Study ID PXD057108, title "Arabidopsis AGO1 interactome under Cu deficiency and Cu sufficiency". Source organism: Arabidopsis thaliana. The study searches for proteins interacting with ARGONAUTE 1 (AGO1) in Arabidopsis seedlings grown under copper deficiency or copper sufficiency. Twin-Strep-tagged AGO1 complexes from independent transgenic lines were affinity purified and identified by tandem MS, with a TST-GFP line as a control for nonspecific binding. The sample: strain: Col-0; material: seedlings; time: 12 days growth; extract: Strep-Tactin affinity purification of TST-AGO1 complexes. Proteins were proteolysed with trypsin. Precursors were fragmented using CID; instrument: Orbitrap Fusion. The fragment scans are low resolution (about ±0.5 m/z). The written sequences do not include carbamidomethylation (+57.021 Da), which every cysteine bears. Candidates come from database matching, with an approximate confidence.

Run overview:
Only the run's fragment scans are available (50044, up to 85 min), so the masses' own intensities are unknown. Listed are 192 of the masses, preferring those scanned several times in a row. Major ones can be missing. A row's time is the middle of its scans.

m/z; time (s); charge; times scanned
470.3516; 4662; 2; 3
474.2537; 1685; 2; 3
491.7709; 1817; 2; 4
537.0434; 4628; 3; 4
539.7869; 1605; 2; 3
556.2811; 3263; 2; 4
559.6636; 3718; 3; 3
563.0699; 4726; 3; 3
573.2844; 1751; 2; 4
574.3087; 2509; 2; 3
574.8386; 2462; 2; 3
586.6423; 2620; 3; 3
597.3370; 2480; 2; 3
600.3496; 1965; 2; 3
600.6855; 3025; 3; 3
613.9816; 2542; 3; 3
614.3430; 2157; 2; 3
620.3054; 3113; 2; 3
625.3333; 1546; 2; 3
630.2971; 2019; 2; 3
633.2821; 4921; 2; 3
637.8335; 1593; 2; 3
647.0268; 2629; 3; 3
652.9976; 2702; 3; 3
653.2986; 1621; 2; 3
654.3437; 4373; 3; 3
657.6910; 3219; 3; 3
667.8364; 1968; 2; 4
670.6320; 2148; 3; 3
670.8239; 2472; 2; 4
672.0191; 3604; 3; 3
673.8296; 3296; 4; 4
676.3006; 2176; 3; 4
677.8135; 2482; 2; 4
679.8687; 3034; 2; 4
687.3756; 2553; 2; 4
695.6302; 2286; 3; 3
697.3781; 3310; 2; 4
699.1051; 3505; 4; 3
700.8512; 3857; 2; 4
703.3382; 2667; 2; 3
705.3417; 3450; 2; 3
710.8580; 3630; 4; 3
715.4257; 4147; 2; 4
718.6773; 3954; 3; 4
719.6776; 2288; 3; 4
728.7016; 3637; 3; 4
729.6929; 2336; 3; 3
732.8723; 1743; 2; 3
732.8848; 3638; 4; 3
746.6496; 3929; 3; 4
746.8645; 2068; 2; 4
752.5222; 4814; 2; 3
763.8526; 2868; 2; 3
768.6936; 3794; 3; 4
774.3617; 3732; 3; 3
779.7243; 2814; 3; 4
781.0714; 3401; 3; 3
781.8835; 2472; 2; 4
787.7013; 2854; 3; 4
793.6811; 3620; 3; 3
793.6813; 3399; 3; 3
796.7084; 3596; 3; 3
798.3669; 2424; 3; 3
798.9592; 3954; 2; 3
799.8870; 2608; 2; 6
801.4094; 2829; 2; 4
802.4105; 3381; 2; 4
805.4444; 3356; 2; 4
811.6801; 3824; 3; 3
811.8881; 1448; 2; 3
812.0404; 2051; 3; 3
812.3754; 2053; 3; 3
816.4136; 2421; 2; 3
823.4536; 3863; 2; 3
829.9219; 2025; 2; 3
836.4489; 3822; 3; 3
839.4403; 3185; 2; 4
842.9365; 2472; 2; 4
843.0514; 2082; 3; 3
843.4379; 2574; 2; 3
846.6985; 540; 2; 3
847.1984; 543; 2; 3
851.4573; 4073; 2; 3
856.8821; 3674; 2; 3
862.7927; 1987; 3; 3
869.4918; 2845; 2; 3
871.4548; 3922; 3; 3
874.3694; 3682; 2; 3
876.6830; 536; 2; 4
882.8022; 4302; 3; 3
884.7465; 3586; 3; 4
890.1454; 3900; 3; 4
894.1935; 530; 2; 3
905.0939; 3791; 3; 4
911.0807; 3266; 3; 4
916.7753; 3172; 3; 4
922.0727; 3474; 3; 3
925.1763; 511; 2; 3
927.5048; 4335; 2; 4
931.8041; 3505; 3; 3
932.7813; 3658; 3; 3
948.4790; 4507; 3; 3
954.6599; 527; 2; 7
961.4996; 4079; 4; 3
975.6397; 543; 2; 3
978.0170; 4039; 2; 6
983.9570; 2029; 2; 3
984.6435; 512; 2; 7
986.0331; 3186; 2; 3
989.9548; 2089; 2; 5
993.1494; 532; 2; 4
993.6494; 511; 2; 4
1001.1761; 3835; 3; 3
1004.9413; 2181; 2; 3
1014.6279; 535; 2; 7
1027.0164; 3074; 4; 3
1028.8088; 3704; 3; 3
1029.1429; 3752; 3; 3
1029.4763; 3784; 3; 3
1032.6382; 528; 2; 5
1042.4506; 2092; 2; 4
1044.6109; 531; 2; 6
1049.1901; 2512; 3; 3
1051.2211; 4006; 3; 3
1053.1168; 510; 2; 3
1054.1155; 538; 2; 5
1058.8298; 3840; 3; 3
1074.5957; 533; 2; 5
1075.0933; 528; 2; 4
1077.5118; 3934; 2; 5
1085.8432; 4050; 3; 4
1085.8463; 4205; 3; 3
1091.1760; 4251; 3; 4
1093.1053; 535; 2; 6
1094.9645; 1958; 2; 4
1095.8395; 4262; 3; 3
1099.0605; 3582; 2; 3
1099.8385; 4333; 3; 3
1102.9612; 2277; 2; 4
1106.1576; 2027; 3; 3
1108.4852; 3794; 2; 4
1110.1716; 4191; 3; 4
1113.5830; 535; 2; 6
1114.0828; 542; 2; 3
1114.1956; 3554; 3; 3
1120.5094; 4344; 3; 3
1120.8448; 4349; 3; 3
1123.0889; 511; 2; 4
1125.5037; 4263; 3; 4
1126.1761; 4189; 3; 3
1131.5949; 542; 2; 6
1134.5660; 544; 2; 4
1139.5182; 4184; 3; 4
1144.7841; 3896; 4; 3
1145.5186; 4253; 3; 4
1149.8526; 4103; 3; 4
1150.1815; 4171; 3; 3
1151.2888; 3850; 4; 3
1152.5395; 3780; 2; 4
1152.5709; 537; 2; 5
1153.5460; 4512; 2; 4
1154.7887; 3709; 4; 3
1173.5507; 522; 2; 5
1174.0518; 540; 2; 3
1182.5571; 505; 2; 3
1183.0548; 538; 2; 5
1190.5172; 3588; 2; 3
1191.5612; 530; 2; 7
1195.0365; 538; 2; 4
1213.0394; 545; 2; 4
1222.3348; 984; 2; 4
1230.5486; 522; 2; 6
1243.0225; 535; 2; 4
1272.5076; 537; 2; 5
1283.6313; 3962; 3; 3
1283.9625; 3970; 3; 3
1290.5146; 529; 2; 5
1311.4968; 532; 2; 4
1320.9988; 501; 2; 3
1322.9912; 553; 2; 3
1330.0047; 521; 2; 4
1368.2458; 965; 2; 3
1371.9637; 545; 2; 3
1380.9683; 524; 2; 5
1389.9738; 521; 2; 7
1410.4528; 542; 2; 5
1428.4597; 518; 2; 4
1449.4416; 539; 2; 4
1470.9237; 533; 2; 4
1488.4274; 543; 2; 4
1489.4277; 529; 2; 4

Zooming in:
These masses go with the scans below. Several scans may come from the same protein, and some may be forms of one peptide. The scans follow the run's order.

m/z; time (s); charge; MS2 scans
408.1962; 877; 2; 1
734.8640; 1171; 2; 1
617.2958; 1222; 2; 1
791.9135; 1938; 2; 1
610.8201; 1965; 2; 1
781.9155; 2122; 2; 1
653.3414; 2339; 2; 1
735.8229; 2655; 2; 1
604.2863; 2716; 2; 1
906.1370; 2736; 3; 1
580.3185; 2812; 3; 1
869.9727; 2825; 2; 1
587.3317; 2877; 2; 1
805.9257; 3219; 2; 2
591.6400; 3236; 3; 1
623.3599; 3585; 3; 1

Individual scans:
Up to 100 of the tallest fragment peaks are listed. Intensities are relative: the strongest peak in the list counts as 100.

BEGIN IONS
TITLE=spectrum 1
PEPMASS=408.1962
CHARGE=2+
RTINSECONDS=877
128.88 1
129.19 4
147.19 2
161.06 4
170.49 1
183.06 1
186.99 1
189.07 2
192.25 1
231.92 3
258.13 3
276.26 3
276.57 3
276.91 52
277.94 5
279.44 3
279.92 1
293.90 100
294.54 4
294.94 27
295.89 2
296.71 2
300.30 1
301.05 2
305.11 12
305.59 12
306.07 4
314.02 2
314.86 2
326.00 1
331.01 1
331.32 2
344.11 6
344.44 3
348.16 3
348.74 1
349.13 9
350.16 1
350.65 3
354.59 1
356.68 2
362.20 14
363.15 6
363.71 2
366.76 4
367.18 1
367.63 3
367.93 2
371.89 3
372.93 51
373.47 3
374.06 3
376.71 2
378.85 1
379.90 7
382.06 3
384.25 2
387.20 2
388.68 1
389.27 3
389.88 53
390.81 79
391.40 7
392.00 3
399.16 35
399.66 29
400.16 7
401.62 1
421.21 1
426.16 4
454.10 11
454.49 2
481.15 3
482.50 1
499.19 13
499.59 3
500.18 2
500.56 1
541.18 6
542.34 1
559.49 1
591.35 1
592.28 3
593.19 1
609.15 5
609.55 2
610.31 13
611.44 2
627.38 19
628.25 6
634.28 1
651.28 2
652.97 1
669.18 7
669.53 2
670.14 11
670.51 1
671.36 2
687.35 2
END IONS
Labelled peaks:
p-H2O++: 399.16
y5: 627.38
y3: 362.20
y4: 499.19
y5-NH3: 610.31
y5-H2O++: 305.11
b4: 454.10
b6: 669.18
y3-H2O: 344.11
y5 M+1: 628.25
b5: 541.18
a2: 161.06
y2-NH3: 258.13
b2: 189.07
y5-NH3 M+1: 611.44
b5 M+1: 542.34
Putative peptide: GMQHSQK (0.98)
Source protein: Chaperone protein dnaJ 3 (ATJ3, Q94AW8)

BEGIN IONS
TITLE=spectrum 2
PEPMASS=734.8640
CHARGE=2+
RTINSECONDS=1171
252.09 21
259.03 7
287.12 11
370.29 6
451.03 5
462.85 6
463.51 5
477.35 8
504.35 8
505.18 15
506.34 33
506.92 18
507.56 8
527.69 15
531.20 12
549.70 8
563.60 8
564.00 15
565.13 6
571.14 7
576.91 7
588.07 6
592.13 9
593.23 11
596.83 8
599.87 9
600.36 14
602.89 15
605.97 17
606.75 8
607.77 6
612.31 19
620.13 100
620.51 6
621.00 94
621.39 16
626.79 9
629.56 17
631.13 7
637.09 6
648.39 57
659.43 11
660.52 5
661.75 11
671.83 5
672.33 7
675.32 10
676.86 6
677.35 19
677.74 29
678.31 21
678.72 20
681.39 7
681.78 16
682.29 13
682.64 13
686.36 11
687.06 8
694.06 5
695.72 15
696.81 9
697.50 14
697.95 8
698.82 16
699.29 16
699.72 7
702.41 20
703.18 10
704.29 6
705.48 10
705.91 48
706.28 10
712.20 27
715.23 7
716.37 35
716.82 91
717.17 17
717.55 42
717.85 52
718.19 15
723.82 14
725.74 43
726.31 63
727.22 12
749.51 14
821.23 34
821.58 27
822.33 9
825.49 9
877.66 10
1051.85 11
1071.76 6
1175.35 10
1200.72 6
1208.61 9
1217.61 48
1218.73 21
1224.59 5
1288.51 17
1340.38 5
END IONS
Labelled peaks:
p-H2O++: 726.31
y5: 648.39
y11: 1217.61
b8: 821.23
b2: 252.09
y11 M+1: 1218.73
b7: 706.28
b11: 1175.35
y8: 877.66
b5: 592.13
y11-NH3: 1200.72
Putative peptide: NHPDKGGDPEKFK (0.98)
Source protein: Chaperone protein dnaJ 3 (ATJ3, Q94AW8) (or a close relative)

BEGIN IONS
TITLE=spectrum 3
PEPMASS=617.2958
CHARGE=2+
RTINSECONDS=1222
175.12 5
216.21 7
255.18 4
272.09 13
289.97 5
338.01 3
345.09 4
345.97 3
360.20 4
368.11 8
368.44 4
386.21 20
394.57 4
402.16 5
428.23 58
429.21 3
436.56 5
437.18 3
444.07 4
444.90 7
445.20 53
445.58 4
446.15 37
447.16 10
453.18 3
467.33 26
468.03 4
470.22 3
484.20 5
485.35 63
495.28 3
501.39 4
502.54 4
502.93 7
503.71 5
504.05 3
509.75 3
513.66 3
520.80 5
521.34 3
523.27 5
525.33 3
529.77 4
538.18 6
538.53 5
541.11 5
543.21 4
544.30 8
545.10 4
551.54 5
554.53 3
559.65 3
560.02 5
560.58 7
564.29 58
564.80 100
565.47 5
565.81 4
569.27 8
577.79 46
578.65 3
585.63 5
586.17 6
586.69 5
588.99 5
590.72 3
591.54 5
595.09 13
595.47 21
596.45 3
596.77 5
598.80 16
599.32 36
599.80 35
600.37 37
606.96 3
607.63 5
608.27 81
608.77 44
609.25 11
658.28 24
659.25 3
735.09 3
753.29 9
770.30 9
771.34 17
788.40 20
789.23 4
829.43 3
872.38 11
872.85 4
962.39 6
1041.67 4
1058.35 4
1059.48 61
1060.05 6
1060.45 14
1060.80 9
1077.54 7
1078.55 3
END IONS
Labelled peaks:
p-H2O++: 608.27
b10: 1059.48
y3-H2O or b5-H2O: 428.23
y7++: 445.20
y5-NH3: 658.28
y6: 788.40
b8-NH3 or y6-NH3: 771.34
y2-H2O: 272.09
y7-NH3: 872.38
b8-H2O: 770.30
b3: 216.21
y1: 175.12
y6 M+1: 789.23
y4-H2O: 543.21
b4: 345.09
y5-NH3 M+1: 659.25
Putative peptide: GTGETINDRDR (0.99)
Source protein: Chaperone protein dnaJ 3 (ATJ3, Q94AW8) (or a close relative)

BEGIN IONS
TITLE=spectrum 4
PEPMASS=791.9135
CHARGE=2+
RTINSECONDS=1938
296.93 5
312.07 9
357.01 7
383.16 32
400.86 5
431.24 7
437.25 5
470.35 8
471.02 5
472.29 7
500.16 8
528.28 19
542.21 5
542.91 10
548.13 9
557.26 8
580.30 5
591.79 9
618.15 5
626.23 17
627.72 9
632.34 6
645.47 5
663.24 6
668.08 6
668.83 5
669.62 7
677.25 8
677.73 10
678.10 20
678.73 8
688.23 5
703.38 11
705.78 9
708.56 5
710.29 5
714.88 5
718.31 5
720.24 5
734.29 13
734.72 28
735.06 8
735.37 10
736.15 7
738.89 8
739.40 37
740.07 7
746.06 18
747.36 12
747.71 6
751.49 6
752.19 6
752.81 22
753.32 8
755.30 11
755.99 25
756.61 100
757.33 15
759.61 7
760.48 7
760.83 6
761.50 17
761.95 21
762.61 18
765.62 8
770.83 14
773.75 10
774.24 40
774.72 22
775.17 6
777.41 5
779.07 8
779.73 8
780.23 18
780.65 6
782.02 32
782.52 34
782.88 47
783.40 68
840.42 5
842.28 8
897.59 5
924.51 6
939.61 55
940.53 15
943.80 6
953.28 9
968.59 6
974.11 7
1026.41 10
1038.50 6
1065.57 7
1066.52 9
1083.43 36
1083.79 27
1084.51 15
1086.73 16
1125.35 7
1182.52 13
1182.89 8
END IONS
Labelled peaks:
p-H2O++: 783.40
y9: 939.61
y11: 1083.43
b4-H2O: 383.16
y15++: 734.72
y14++: 678.10
y5: 528.28
b7-H2O: 626.23
y9 M+1: 940.53
y12: 1182.52
y10: 1026.41
y12++: 591.79
b3-H2O: 312.07
y11-NH3: 1066.52
b5: 500.16
b6: 557.26
a5: 472.29
y11-H2O: 1065.57
y4: 431.24
b11-NH3: 1038.50
Putative peptide: DLTAVGSPENAPAKGR (0.99)
Source protein: Pyrophosphate--fructose 6-phosphate 1-phosphotransferase subunit beta 1 (PFP-BETA1, Q8W4M5)

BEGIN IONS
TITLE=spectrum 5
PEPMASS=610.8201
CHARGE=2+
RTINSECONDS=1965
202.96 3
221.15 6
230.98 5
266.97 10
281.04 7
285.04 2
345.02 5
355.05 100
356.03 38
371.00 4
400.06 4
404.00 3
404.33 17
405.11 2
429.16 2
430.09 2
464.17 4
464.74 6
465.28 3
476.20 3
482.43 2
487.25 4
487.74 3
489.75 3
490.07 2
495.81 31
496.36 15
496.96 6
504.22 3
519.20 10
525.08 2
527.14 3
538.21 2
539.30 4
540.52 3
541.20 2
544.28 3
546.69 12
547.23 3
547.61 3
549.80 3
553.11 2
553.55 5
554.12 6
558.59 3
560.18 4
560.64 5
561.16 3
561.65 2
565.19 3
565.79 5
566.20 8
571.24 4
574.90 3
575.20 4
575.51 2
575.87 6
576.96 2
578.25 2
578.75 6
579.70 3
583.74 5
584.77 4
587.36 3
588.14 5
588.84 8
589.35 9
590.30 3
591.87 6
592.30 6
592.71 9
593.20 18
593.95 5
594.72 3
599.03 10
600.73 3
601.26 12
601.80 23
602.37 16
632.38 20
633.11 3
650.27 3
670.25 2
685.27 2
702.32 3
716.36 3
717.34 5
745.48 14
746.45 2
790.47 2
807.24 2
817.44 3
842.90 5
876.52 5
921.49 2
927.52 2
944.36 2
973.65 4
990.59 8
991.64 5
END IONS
Labelled peaks:
y8++: 495.81
p-H2O++: 601.80
y5: 632.38
y3: 404.33
y6: 745.48
y4: 519.20
b5: 589.35
y8: 990.59
y7: 876.52
y8 M+1: 991.64
b5-H2O: 571.24
b7: 817.44
b4: 476.20
b6: 702.32
b5 M+1: 590.30
y6 M+1: 746.45
b8-H2O: 927.52
Putative peptide: TENMLLDKTR (0.99)
Source protein: Serine/threonine-protein kinase 52 (CBC2, Q9FGB1)

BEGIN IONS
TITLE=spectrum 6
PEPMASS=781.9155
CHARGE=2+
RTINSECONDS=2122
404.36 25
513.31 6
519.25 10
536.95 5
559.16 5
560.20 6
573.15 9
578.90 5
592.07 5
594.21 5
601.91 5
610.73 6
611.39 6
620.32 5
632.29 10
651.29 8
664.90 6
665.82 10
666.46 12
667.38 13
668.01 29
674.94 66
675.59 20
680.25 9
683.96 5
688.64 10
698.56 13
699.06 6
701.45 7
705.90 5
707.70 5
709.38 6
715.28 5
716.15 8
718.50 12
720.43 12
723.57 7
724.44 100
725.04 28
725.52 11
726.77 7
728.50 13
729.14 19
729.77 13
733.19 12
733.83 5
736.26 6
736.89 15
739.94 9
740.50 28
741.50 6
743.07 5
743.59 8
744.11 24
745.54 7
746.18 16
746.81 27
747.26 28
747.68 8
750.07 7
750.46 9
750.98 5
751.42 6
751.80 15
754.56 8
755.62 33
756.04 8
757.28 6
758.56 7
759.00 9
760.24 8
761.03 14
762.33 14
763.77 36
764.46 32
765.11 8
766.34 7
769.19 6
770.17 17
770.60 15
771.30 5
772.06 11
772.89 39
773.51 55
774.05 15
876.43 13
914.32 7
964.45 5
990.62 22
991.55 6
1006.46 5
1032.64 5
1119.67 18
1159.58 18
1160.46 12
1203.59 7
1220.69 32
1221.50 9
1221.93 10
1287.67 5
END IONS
Relative to scan 5, the neutral mass is about 342.19 Da heavier. Shared peaks include that scan's y3, y4, y6, y7 and y8. Shifted by that mass: that scan's b7 to 1159.58 (b10 here).
Labelled peaks:
y12++: 724.44
y11++: 674.94
p-H2O++: 772.89
y10: 1220.69
y3: 404.36
y8: 990.62
b10: 1159.58
y9: 1119.67
y6-NH3: 728.50
y7: 876.43
b10 M+1: 1160.46
y4: 519.25
y10 M+1: 1221.50
y6: 745.54
y10-NH3: 1203.59
y8 M+1: 991.55
b11: 1287.67
Putative peptide: DVKTENMLLDKTR (0.99)
Source protein: Serine/threonine-protein kinase 52 (CBC2, Q9FGB1)

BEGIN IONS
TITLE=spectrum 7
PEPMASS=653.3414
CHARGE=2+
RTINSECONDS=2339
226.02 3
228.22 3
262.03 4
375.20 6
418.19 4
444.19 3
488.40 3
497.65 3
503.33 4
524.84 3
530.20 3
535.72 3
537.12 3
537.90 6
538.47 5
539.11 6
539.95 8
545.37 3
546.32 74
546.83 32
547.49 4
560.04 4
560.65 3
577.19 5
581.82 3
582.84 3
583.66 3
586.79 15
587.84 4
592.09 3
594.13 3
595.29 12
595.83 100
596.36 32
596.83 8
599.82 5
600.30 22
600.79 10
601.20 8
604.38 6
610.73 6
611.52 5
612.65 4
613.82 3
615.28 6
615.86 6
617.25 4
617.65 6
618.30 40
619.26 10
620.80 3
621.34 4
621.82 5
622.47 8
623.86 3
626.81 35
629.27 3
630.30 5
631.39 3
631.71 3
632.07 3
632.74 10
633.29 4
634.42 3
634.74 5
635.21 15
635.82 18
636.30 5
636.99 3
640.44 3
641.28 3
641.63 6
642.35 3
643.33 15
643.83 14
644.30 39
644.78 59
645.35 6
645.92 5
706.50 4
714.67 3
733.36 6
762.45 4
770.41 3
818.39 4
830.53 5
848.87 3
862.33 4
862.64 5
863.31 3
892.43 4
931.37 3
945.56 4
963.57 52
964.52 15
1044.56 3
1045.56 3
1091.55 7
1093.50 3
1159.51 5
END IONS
Compared with scan 6, the neutral mass is about 257.15 Da lighter. The peaks in common include that scan's b10. Moved by the same mass: scan 6's y4 to 262.03 (y2 here), y6 to 488.40 (y4 here), y8 to 733.36 (y6 here), y9 to 862.33 (y7 here), y10 to 963.57 (y8 here).
Labelled peaks:
y10++: 595.83
y9++: 546.32
p-H2O++: 644.78
y8: 963.57
y10-H2O++: 586.79
y8 M+1: 964.52
y9: 1091.55
y6: 733.36
y3: 375.20
b10: 1159.51
y2: 262.03
b7: 818.39
y7: 862.33
y4: 488.40
b9: 1044.56
b4: 444.19
b8: 931.37
b9 M+1: 1045.56
Putative peptide: DVKTENMLLDK (0.99)
Source protein: Serine/threonine-protein kinase 52 (CBC2, Q9FGB1) (or a close relative)

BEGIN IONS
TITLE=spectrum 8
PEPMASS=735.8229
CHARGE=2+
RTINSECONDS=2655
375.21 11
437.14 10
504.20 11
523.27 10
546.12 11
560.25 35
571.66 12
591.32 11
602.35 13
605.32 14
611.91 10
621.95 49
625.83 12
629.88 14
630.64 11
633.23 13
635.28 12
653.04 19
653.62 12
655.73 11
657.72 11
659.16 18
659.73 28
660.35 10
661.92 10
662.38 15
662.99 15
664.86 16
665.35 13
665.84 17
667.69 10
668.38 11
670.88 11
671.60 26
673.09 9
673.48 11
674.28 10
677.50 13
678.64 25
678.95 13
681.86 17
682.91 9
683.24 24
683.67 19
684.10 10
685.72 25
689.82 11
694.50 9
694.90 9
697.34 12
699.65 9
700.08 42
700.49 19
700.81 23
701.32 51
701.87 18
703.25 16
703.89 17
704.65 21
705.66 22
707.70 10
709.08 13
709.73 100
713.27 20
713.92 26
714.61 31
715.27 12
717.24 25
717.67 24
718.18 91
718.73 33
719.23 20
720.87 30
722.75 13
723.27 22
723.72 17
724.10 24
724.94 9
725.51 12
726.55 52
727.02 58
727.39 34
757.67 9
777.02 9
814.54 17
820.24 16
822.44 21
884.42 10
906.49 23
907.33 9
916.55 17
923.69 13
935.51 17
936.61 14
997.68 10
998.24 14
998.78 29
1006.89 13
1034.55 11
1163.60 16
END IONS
Labelled peaks:
y6: 718.18
p-H2O++: 727.02
b5: 621.95
y8: 906.49
y10: 1163.60
y5: 605.32
y4: 504.20
y9: 1034.55
y3: 375.21
b3: 437.14
y8 M+1: 907.33
Putative peptide: FCEQGMLTEAER (0.99)
Source protein: Pentatricopeptide repeat-containing protein At1g10270 (GRP23, Q9SY69)

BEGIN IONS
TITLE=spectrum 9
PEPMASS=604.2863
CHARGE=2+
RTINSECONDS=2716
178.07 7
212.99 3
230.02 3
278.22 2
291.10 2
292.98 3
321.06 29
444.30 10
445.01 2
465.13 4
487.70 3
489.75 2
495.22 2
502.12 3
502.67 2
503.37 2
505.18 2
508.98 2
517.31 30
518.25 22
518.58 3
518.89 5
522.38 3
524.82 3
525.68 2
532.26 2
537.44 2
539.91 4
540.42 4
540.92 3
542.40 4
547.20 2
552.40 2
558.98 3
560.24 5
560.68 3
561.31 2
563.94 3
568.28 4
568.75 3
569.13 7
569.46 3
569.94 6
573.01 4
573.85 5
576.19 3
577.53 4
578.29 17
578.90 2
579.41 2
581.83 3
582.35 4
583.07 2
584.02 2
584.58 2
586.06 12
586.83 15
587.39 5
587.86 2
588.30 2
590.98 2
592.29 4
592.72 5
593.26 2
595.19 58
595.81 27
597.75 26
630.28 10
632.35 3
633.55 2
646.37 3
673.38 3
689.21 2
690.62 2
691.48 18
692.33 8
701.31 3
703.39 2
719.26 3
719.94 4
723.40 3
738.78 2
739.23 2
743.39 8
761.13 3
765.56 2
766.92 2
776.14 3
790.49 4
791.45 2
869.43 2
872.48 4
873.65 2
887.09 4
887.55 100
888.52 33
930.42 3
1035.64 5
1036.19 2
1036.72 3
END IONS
Labelled peaks:
y9: 887.55
p-H2O++: 595.19
y9 M+1: 888.52
b2: 321.06
y9++: 444.30
y8: 790.49
a2: 292.98
y6: 632.35
b5: 576.19
b9: 930.42
y2: 278.22
y7: 703.39
y8 M+1: 791.45
b4: 505.18
b6: 689.21
Putative peptide: CCPSALAAVMK (0.95)
Source protein: Serine/threonine-protein kinase 52 (CBC2, Q9FGB1)

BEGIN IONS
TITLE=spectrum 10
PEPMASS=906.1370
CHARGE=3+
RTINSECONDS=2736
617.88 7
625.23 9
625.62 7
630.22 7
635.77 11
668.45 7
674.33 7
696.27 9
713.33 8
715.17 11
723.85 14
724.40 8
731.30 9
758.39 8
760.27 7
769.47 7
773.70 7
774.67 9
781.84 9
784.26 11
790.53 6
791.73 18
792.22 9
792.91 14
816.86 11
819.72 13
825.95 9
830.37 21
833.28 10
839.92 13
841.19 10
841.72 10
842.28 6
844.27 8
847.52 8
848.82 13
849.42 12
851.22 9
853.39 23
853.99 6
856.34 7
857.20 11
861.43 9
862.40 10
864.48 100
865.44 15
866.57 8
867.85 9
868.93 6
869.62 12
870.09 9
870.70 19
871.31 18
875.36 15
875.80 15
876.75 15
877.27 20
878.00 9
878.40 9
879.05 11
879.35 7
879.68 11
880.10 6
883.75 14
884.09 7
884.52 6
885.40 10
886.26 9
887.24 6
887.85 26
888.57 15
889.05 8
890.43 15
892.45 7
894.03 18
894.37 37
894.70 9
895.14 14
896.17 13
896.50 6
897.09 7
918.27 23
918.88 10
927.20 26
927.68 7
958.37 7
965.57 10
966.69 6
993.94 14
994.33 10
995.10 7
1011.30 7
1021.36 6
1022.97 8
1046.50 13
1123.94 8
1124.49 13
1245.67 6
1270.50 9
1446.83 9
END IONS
Labelled peaks:
y8: 864.48
b19++: 927.20
y8 M+1: 865.44
b18++: 876.75
b15++: 723.85
b22++: 1046.50
y9: 965.57
y19++: 994.33
y5: 625.23
y12: 1270.50
b17++: 825.95
b15: 1446.83
y6: 696.27
b8-NH3: 713.33
b21++: 1011.30
b14++: 674.33
y15++: 769.47
y9 M+1: 966.69
Putative peptide: NAGQSGNTPPRVPAVFGTTPAAPQQPR (0.90)
Source protein: Pentatricopeptide repeat-containing protein At1g10270 (GRP23, Q9SY69)

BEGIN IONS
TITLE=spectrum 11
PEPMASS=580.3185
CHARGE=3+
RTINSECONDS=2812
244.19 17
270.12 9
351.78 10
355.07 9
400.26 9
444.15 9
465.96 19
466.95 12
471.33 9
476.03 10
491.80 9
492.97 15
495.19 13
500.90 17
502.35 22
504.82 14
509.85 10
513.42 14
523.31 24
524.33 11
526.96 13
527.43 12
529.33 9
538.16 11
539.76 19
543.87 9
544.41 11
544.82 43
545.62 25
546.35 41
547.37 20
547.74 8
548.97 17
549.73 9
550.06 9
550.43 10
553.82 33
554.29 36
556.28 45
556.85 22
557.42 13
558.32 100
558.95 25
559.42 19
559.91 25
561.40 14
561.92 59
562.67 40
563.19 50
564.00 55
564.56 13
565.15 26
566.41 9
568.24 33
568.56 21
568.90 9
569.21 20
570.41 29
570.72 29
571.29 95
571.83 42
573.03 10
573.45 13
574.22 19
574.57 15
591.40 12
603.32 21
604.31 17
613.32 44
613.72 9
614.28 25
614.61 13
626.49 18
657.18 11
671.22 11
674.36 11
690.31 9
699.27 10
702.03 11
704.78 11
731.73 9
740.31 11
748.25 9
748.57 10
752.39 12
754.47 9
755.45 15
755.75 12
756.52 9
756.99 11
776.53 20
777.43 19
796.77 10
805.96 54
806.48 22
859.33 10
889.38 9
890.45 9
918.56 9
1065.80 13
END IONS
Labelled peaks:
y14++: 805.96
b5: 546.35
b5 M+1: 547.37
y6: 626.49
y2: 244.19
b8++: 492.97
y7: 755.45
p-H2O+++: 574.57
y5: 513.42
b6: 674.36
b13++: 748.57
y8: 918.56
y4: 400.26
Putative peptide: KSDNTKFYEILGVPK (0.99)
Source protein: Chaperone protein dnaJ 3 (ATJ3, Q94AW8) (or a close relative)

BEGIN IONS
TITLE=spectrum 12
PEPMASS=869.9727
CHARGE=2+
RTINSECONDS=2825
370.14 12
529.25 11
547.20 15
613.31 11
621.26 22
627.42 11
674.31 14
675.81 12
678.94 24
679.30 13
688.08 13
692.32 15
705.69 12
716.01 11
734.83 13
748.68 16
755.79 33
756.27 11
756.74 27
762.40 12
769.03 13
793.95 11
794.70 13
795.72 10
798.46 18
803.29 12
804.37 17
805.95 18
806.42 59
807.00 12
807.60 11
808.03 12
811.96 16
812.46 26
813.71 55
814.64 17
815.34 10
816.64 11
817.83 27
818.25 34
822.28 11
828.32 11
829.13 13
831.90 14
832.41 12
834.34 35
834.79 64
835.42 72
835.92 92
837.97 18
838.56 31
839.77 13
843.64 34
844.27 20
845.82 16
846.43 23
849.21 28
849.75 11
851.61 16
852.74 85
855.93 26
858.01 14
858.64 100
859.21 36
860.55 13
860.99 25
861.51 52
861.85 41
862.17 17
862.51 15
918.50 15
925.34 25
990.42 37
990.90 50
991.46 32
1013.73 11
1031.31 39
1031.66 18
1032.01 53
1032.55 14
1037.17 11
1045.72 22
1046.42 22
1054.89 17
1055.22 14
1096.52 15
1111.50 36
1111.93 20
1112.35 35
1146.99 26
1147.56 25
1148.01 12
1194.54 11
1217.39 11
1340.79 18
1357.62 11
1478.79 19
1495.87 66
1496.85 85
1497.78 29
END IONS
The same neutral mass as scan 11, at another charge and at about the same time. Shared peaks include scan 11's b6, y8 and y14++.
Labelled peaks:
b13: 1495.87
y14++: 806.42
p-NH3++: 861.85
p-H2O++: 860.99
b13-NH3: 1478.79
b7-NH3: 804.37
y8: 918.50
b9-NH3: 1096.52
b6: 674.31
y13++: 762.40
b5-NH3: 529.25
Putative peptide: KSDNTKFYEILGVPK (0.90)
Source protein: Chaperone protein dnaJ 3 (ATJ3, Q94AW8) (or a close relative)

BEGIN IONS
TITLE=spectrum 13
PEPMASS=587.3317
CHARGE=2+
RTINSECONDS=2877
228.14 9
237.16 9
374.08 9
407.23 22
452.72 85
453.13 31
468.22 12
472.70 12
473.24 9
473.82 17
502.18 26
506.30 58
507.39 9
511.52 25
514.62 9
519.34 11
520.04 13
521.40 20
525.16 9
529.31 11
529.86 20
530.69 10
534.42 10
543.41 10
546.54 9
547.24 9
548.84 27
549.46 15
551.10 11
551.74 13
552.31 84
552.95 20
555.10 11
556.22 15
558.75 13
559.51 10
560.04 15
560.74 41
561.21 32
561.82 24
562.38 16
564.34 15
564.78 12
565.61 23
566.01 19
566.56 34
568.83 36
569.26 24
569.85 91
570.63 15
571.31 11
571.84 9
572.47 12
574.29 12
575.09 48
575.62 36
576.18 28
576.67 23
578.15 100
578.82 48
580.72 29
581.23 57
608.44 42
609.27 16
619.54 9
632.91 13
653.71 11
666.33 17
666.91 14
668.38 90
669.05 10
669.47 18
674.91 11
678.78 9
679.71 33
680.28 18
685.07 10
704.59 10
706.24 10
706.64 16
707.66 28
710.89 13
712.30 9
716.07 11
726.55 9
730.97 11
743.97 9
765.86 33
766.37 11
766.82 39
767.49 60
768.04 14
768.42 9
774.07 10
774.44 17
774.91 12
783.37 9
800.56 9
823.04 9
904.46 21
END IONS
Labelled peaks:
p-H2O++: 578.15
y5: 668.38
y7++: 452.72
y6: 767.49
b5: 506.30
b4: 407.23
y7: 904.46
y4: 521.40
y3: 374.08
b5 M+1: 507.39
b7: 800.56
Putative peptide: GLVHVFFAQR (0.99)
Source protein: Peroxisomal fatty acid beta-oxidation multifunctional protein AIM1 (AIM1, Q9ZPI6)

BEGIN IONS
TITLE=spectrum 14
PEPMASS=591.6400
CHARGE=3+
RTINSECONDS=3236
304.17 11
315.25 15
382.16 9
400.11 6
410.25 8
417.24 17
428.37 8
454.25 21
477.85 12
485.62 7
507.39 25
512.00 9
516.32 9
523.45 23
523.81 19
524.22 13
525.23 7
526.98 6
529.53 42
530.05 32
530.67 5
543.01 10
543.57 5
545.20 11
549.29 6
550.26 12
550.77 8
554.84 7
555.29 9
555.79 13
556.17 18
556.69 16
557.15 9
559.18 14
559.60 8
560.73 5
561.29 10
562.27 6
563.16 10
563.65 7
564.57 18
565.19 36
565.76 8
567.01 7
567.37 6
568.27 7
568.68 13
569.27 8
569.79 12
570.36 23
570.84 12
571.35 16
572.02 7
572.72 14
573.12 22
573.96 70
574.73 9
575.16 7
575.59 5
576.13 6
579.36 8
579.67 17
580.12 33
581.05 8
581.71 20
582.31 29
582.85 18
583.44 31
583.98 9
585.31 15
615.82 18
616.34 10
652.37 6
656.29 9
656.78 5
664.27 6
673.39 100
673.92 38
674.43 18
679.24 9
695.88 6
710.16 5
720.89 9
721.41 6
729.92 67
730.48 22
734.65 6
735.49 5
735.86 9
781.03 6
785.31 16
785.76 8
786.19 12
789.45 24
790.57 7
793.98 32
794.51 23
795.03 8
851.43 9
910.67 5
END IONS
Labelled peaks:
y11++: 673.39
y12++: 729.92
y13+++: 530.05
y13++: 793.98
y6: 789.45
y10++: 615.82
y3: 417.24
b3: 315.25
y2: 304.17
y4: 545.20
b6 or y5-H2O: 656.29
y14++: 851.43
y9++: 559.60
b4: 428.37
y6 M+1: 790.57
Putative peptide: ADQIDLKSLDEQLER (0.99)
Source protein: Serine/threonine-protein kinase 52 (CBC2, Q9FGB1)

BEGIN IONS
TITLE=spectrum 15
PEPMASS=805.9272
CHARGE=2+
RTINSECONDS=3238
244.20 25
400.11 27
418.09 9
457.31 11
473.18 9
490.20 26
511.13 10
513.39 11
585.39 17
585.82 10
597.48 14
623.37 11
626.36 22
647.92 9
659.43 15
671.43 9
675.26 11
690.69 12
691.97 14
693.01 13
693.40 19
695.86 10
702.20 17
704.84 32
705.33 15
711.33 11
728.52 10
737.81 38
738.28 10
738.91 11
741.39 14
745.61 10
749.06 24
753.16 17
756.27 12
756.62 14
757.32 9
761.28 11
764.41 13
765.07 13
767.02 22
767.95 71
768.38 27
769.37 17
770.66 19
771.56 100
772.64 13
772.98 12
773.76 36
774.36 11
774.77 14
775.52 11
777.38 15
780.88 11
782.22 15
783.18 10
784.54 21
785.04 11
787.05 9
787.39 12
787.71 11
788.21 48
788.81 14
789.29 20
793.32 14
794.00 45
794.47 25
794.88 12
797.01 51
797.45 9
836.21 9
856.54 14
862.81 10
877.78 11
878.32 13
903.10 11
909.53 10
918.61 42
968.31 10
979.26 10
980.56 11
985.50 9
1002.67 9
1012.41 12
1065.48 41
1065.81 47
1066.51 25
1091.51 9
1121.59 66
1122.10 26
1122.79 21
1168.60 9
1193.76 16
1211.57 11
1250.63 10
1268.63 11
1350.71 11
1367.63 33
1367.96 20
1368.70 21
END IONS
Against scan 11, this peptide measures about 128.09 Da lighter. The peaks in common include that scan's y2, y5, y6 and y8. Moved by the same mass: that scan's b5 to 418.09 (b4 here).
Labelled peaks:
p-H2O++: 797.01
y9: 1065.81
y8: 918.61
b12: 1367.63
y12++: 704.84
y4 or b4-H2O: 400.11
y2: 244.20
y6: 626.36
b6: 693.40
y10: 1193.76
b12-NH3: 1350.71
y5: 513.39
b10: 1211.57
b6-H2O: 675.26
b11: 1268.63
b11-H2O: 1250.63
b8-NH3: 968.31
b4: 418.09
b8: 985.50
Putative peptide: SDNTKFYEILGVPK (0.99)
Source protein: Chaperone protein dnaJ 3 (ATJ3, Q94AW8) (or a close relative)

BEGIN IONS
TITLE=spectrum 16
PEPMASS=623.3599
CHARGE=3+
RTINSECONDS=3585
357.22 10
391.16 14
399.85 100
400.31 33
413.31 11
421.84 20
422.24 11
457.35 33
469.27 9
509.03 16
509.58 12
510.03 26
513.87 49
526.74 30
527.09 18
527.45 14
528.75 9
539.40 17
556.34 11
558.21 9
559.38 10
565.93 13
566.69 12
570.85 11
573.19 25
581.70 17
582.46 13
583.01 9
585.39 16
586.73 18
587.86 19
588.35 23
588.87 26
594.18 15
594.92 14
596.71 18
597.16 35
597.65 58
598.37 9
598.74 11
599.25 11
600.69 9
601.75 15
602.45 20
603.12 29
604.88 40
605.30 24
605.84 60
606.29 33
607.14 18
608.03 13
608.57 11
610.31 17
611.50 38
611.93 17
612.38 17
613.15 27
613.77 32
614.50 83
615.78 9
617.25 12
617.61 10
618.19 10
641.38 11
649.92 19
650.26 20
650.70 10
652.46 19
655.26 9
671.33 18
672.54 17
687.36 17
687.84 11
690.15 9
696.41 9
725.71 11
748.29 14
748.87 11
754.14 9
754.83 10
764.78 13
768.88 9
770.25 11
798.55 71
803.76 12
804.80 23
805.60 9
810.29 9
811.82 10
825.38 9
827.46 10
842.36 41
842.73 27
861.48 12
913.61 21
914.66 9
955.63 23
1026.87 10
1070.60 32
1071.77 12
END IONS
Labelled peaks:
y7++: 399.85
y5: 614.50
y7: 798.55
y9++: 513.87
b6: 842.36
y8++: 457.35
b8: 1070.60
b7: 955.63
y8: 913.61
b8 M+1: 1071.77
y8 M+1: 914.66
Putative peptide: QRLEWEIDPSKLIIK (0.99)
Source protein: Serine/threonine-protein kinase 52 (CBC2, Q9FGB1)

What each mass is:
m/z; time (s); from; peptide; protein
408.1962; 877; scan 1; GMQHSQK; ATJ3
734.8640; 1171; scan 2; NHPDKGGDPEKFK; ATJ3 (or a close relative)
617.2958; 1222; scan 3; GTGETINDRDR; ATJ3 (or a close relative)
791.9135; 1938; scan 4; DLTAVGSPENAPAKGR; PFP-BETA1
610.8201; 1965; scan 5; TENMLLDKTR; CBC2
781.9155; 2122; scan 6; DVKTENMLLDKTR; CBC2
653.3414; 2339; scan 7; DVKTENMLLDK; CBC2 (or a close relative)
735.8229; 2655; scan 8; FCEQGMLTEAER; GRP23
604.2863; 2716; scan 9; CCPSALAAVMK; CBC2
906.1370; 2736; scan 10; NAGQSGNTPPRVPAVFGTTPAAPQQPR; GRP23
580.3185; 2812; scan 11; KSDNTKFYEILGVPK; ATJ3 (or a close relative)
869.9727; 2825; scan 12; KSDNTKFYEILGVPK; ATJ3 (or a close relative)
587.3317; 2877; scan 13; GLVHVFFAQR; AIM1
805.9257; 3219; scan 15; SDNTKFYEILGVPK; ATJ3 (or a close relative)
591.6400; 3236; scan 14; ADQIDLKSLDEQLER; CBC2
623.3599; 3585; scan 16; QRLEWEIDPSKLIIK; CBC2

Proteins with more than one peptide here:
- Scans 1, 2, 3, 11, 12 and 15: 5 peptides of Chaperone protein dnaJ 3 (ATJ3, Q94AW8). These scans cover residues 9-23, 41-53, 196-206 and 229-235 of its 420 residues. 4 of the peptides could also come from a close relative.
- Scans 5, 6, 7, 9, 14 and 16: 6 peptides of Serine/threonine-protein kinase 52 (CBC2, Q9FGB1). These scans cover residues 11-25, 71-85, 227-239 and 326-336 of its 385 residues. 1 of the peptides could also come from a close relative.
- Scans 8 and 10: 2 peptides of Pentatricopeptide repeat-containing protein At1g10270 (GRP23, Q9SY69). These scans cover residues 446-457 and 608-634 of its 913 residues.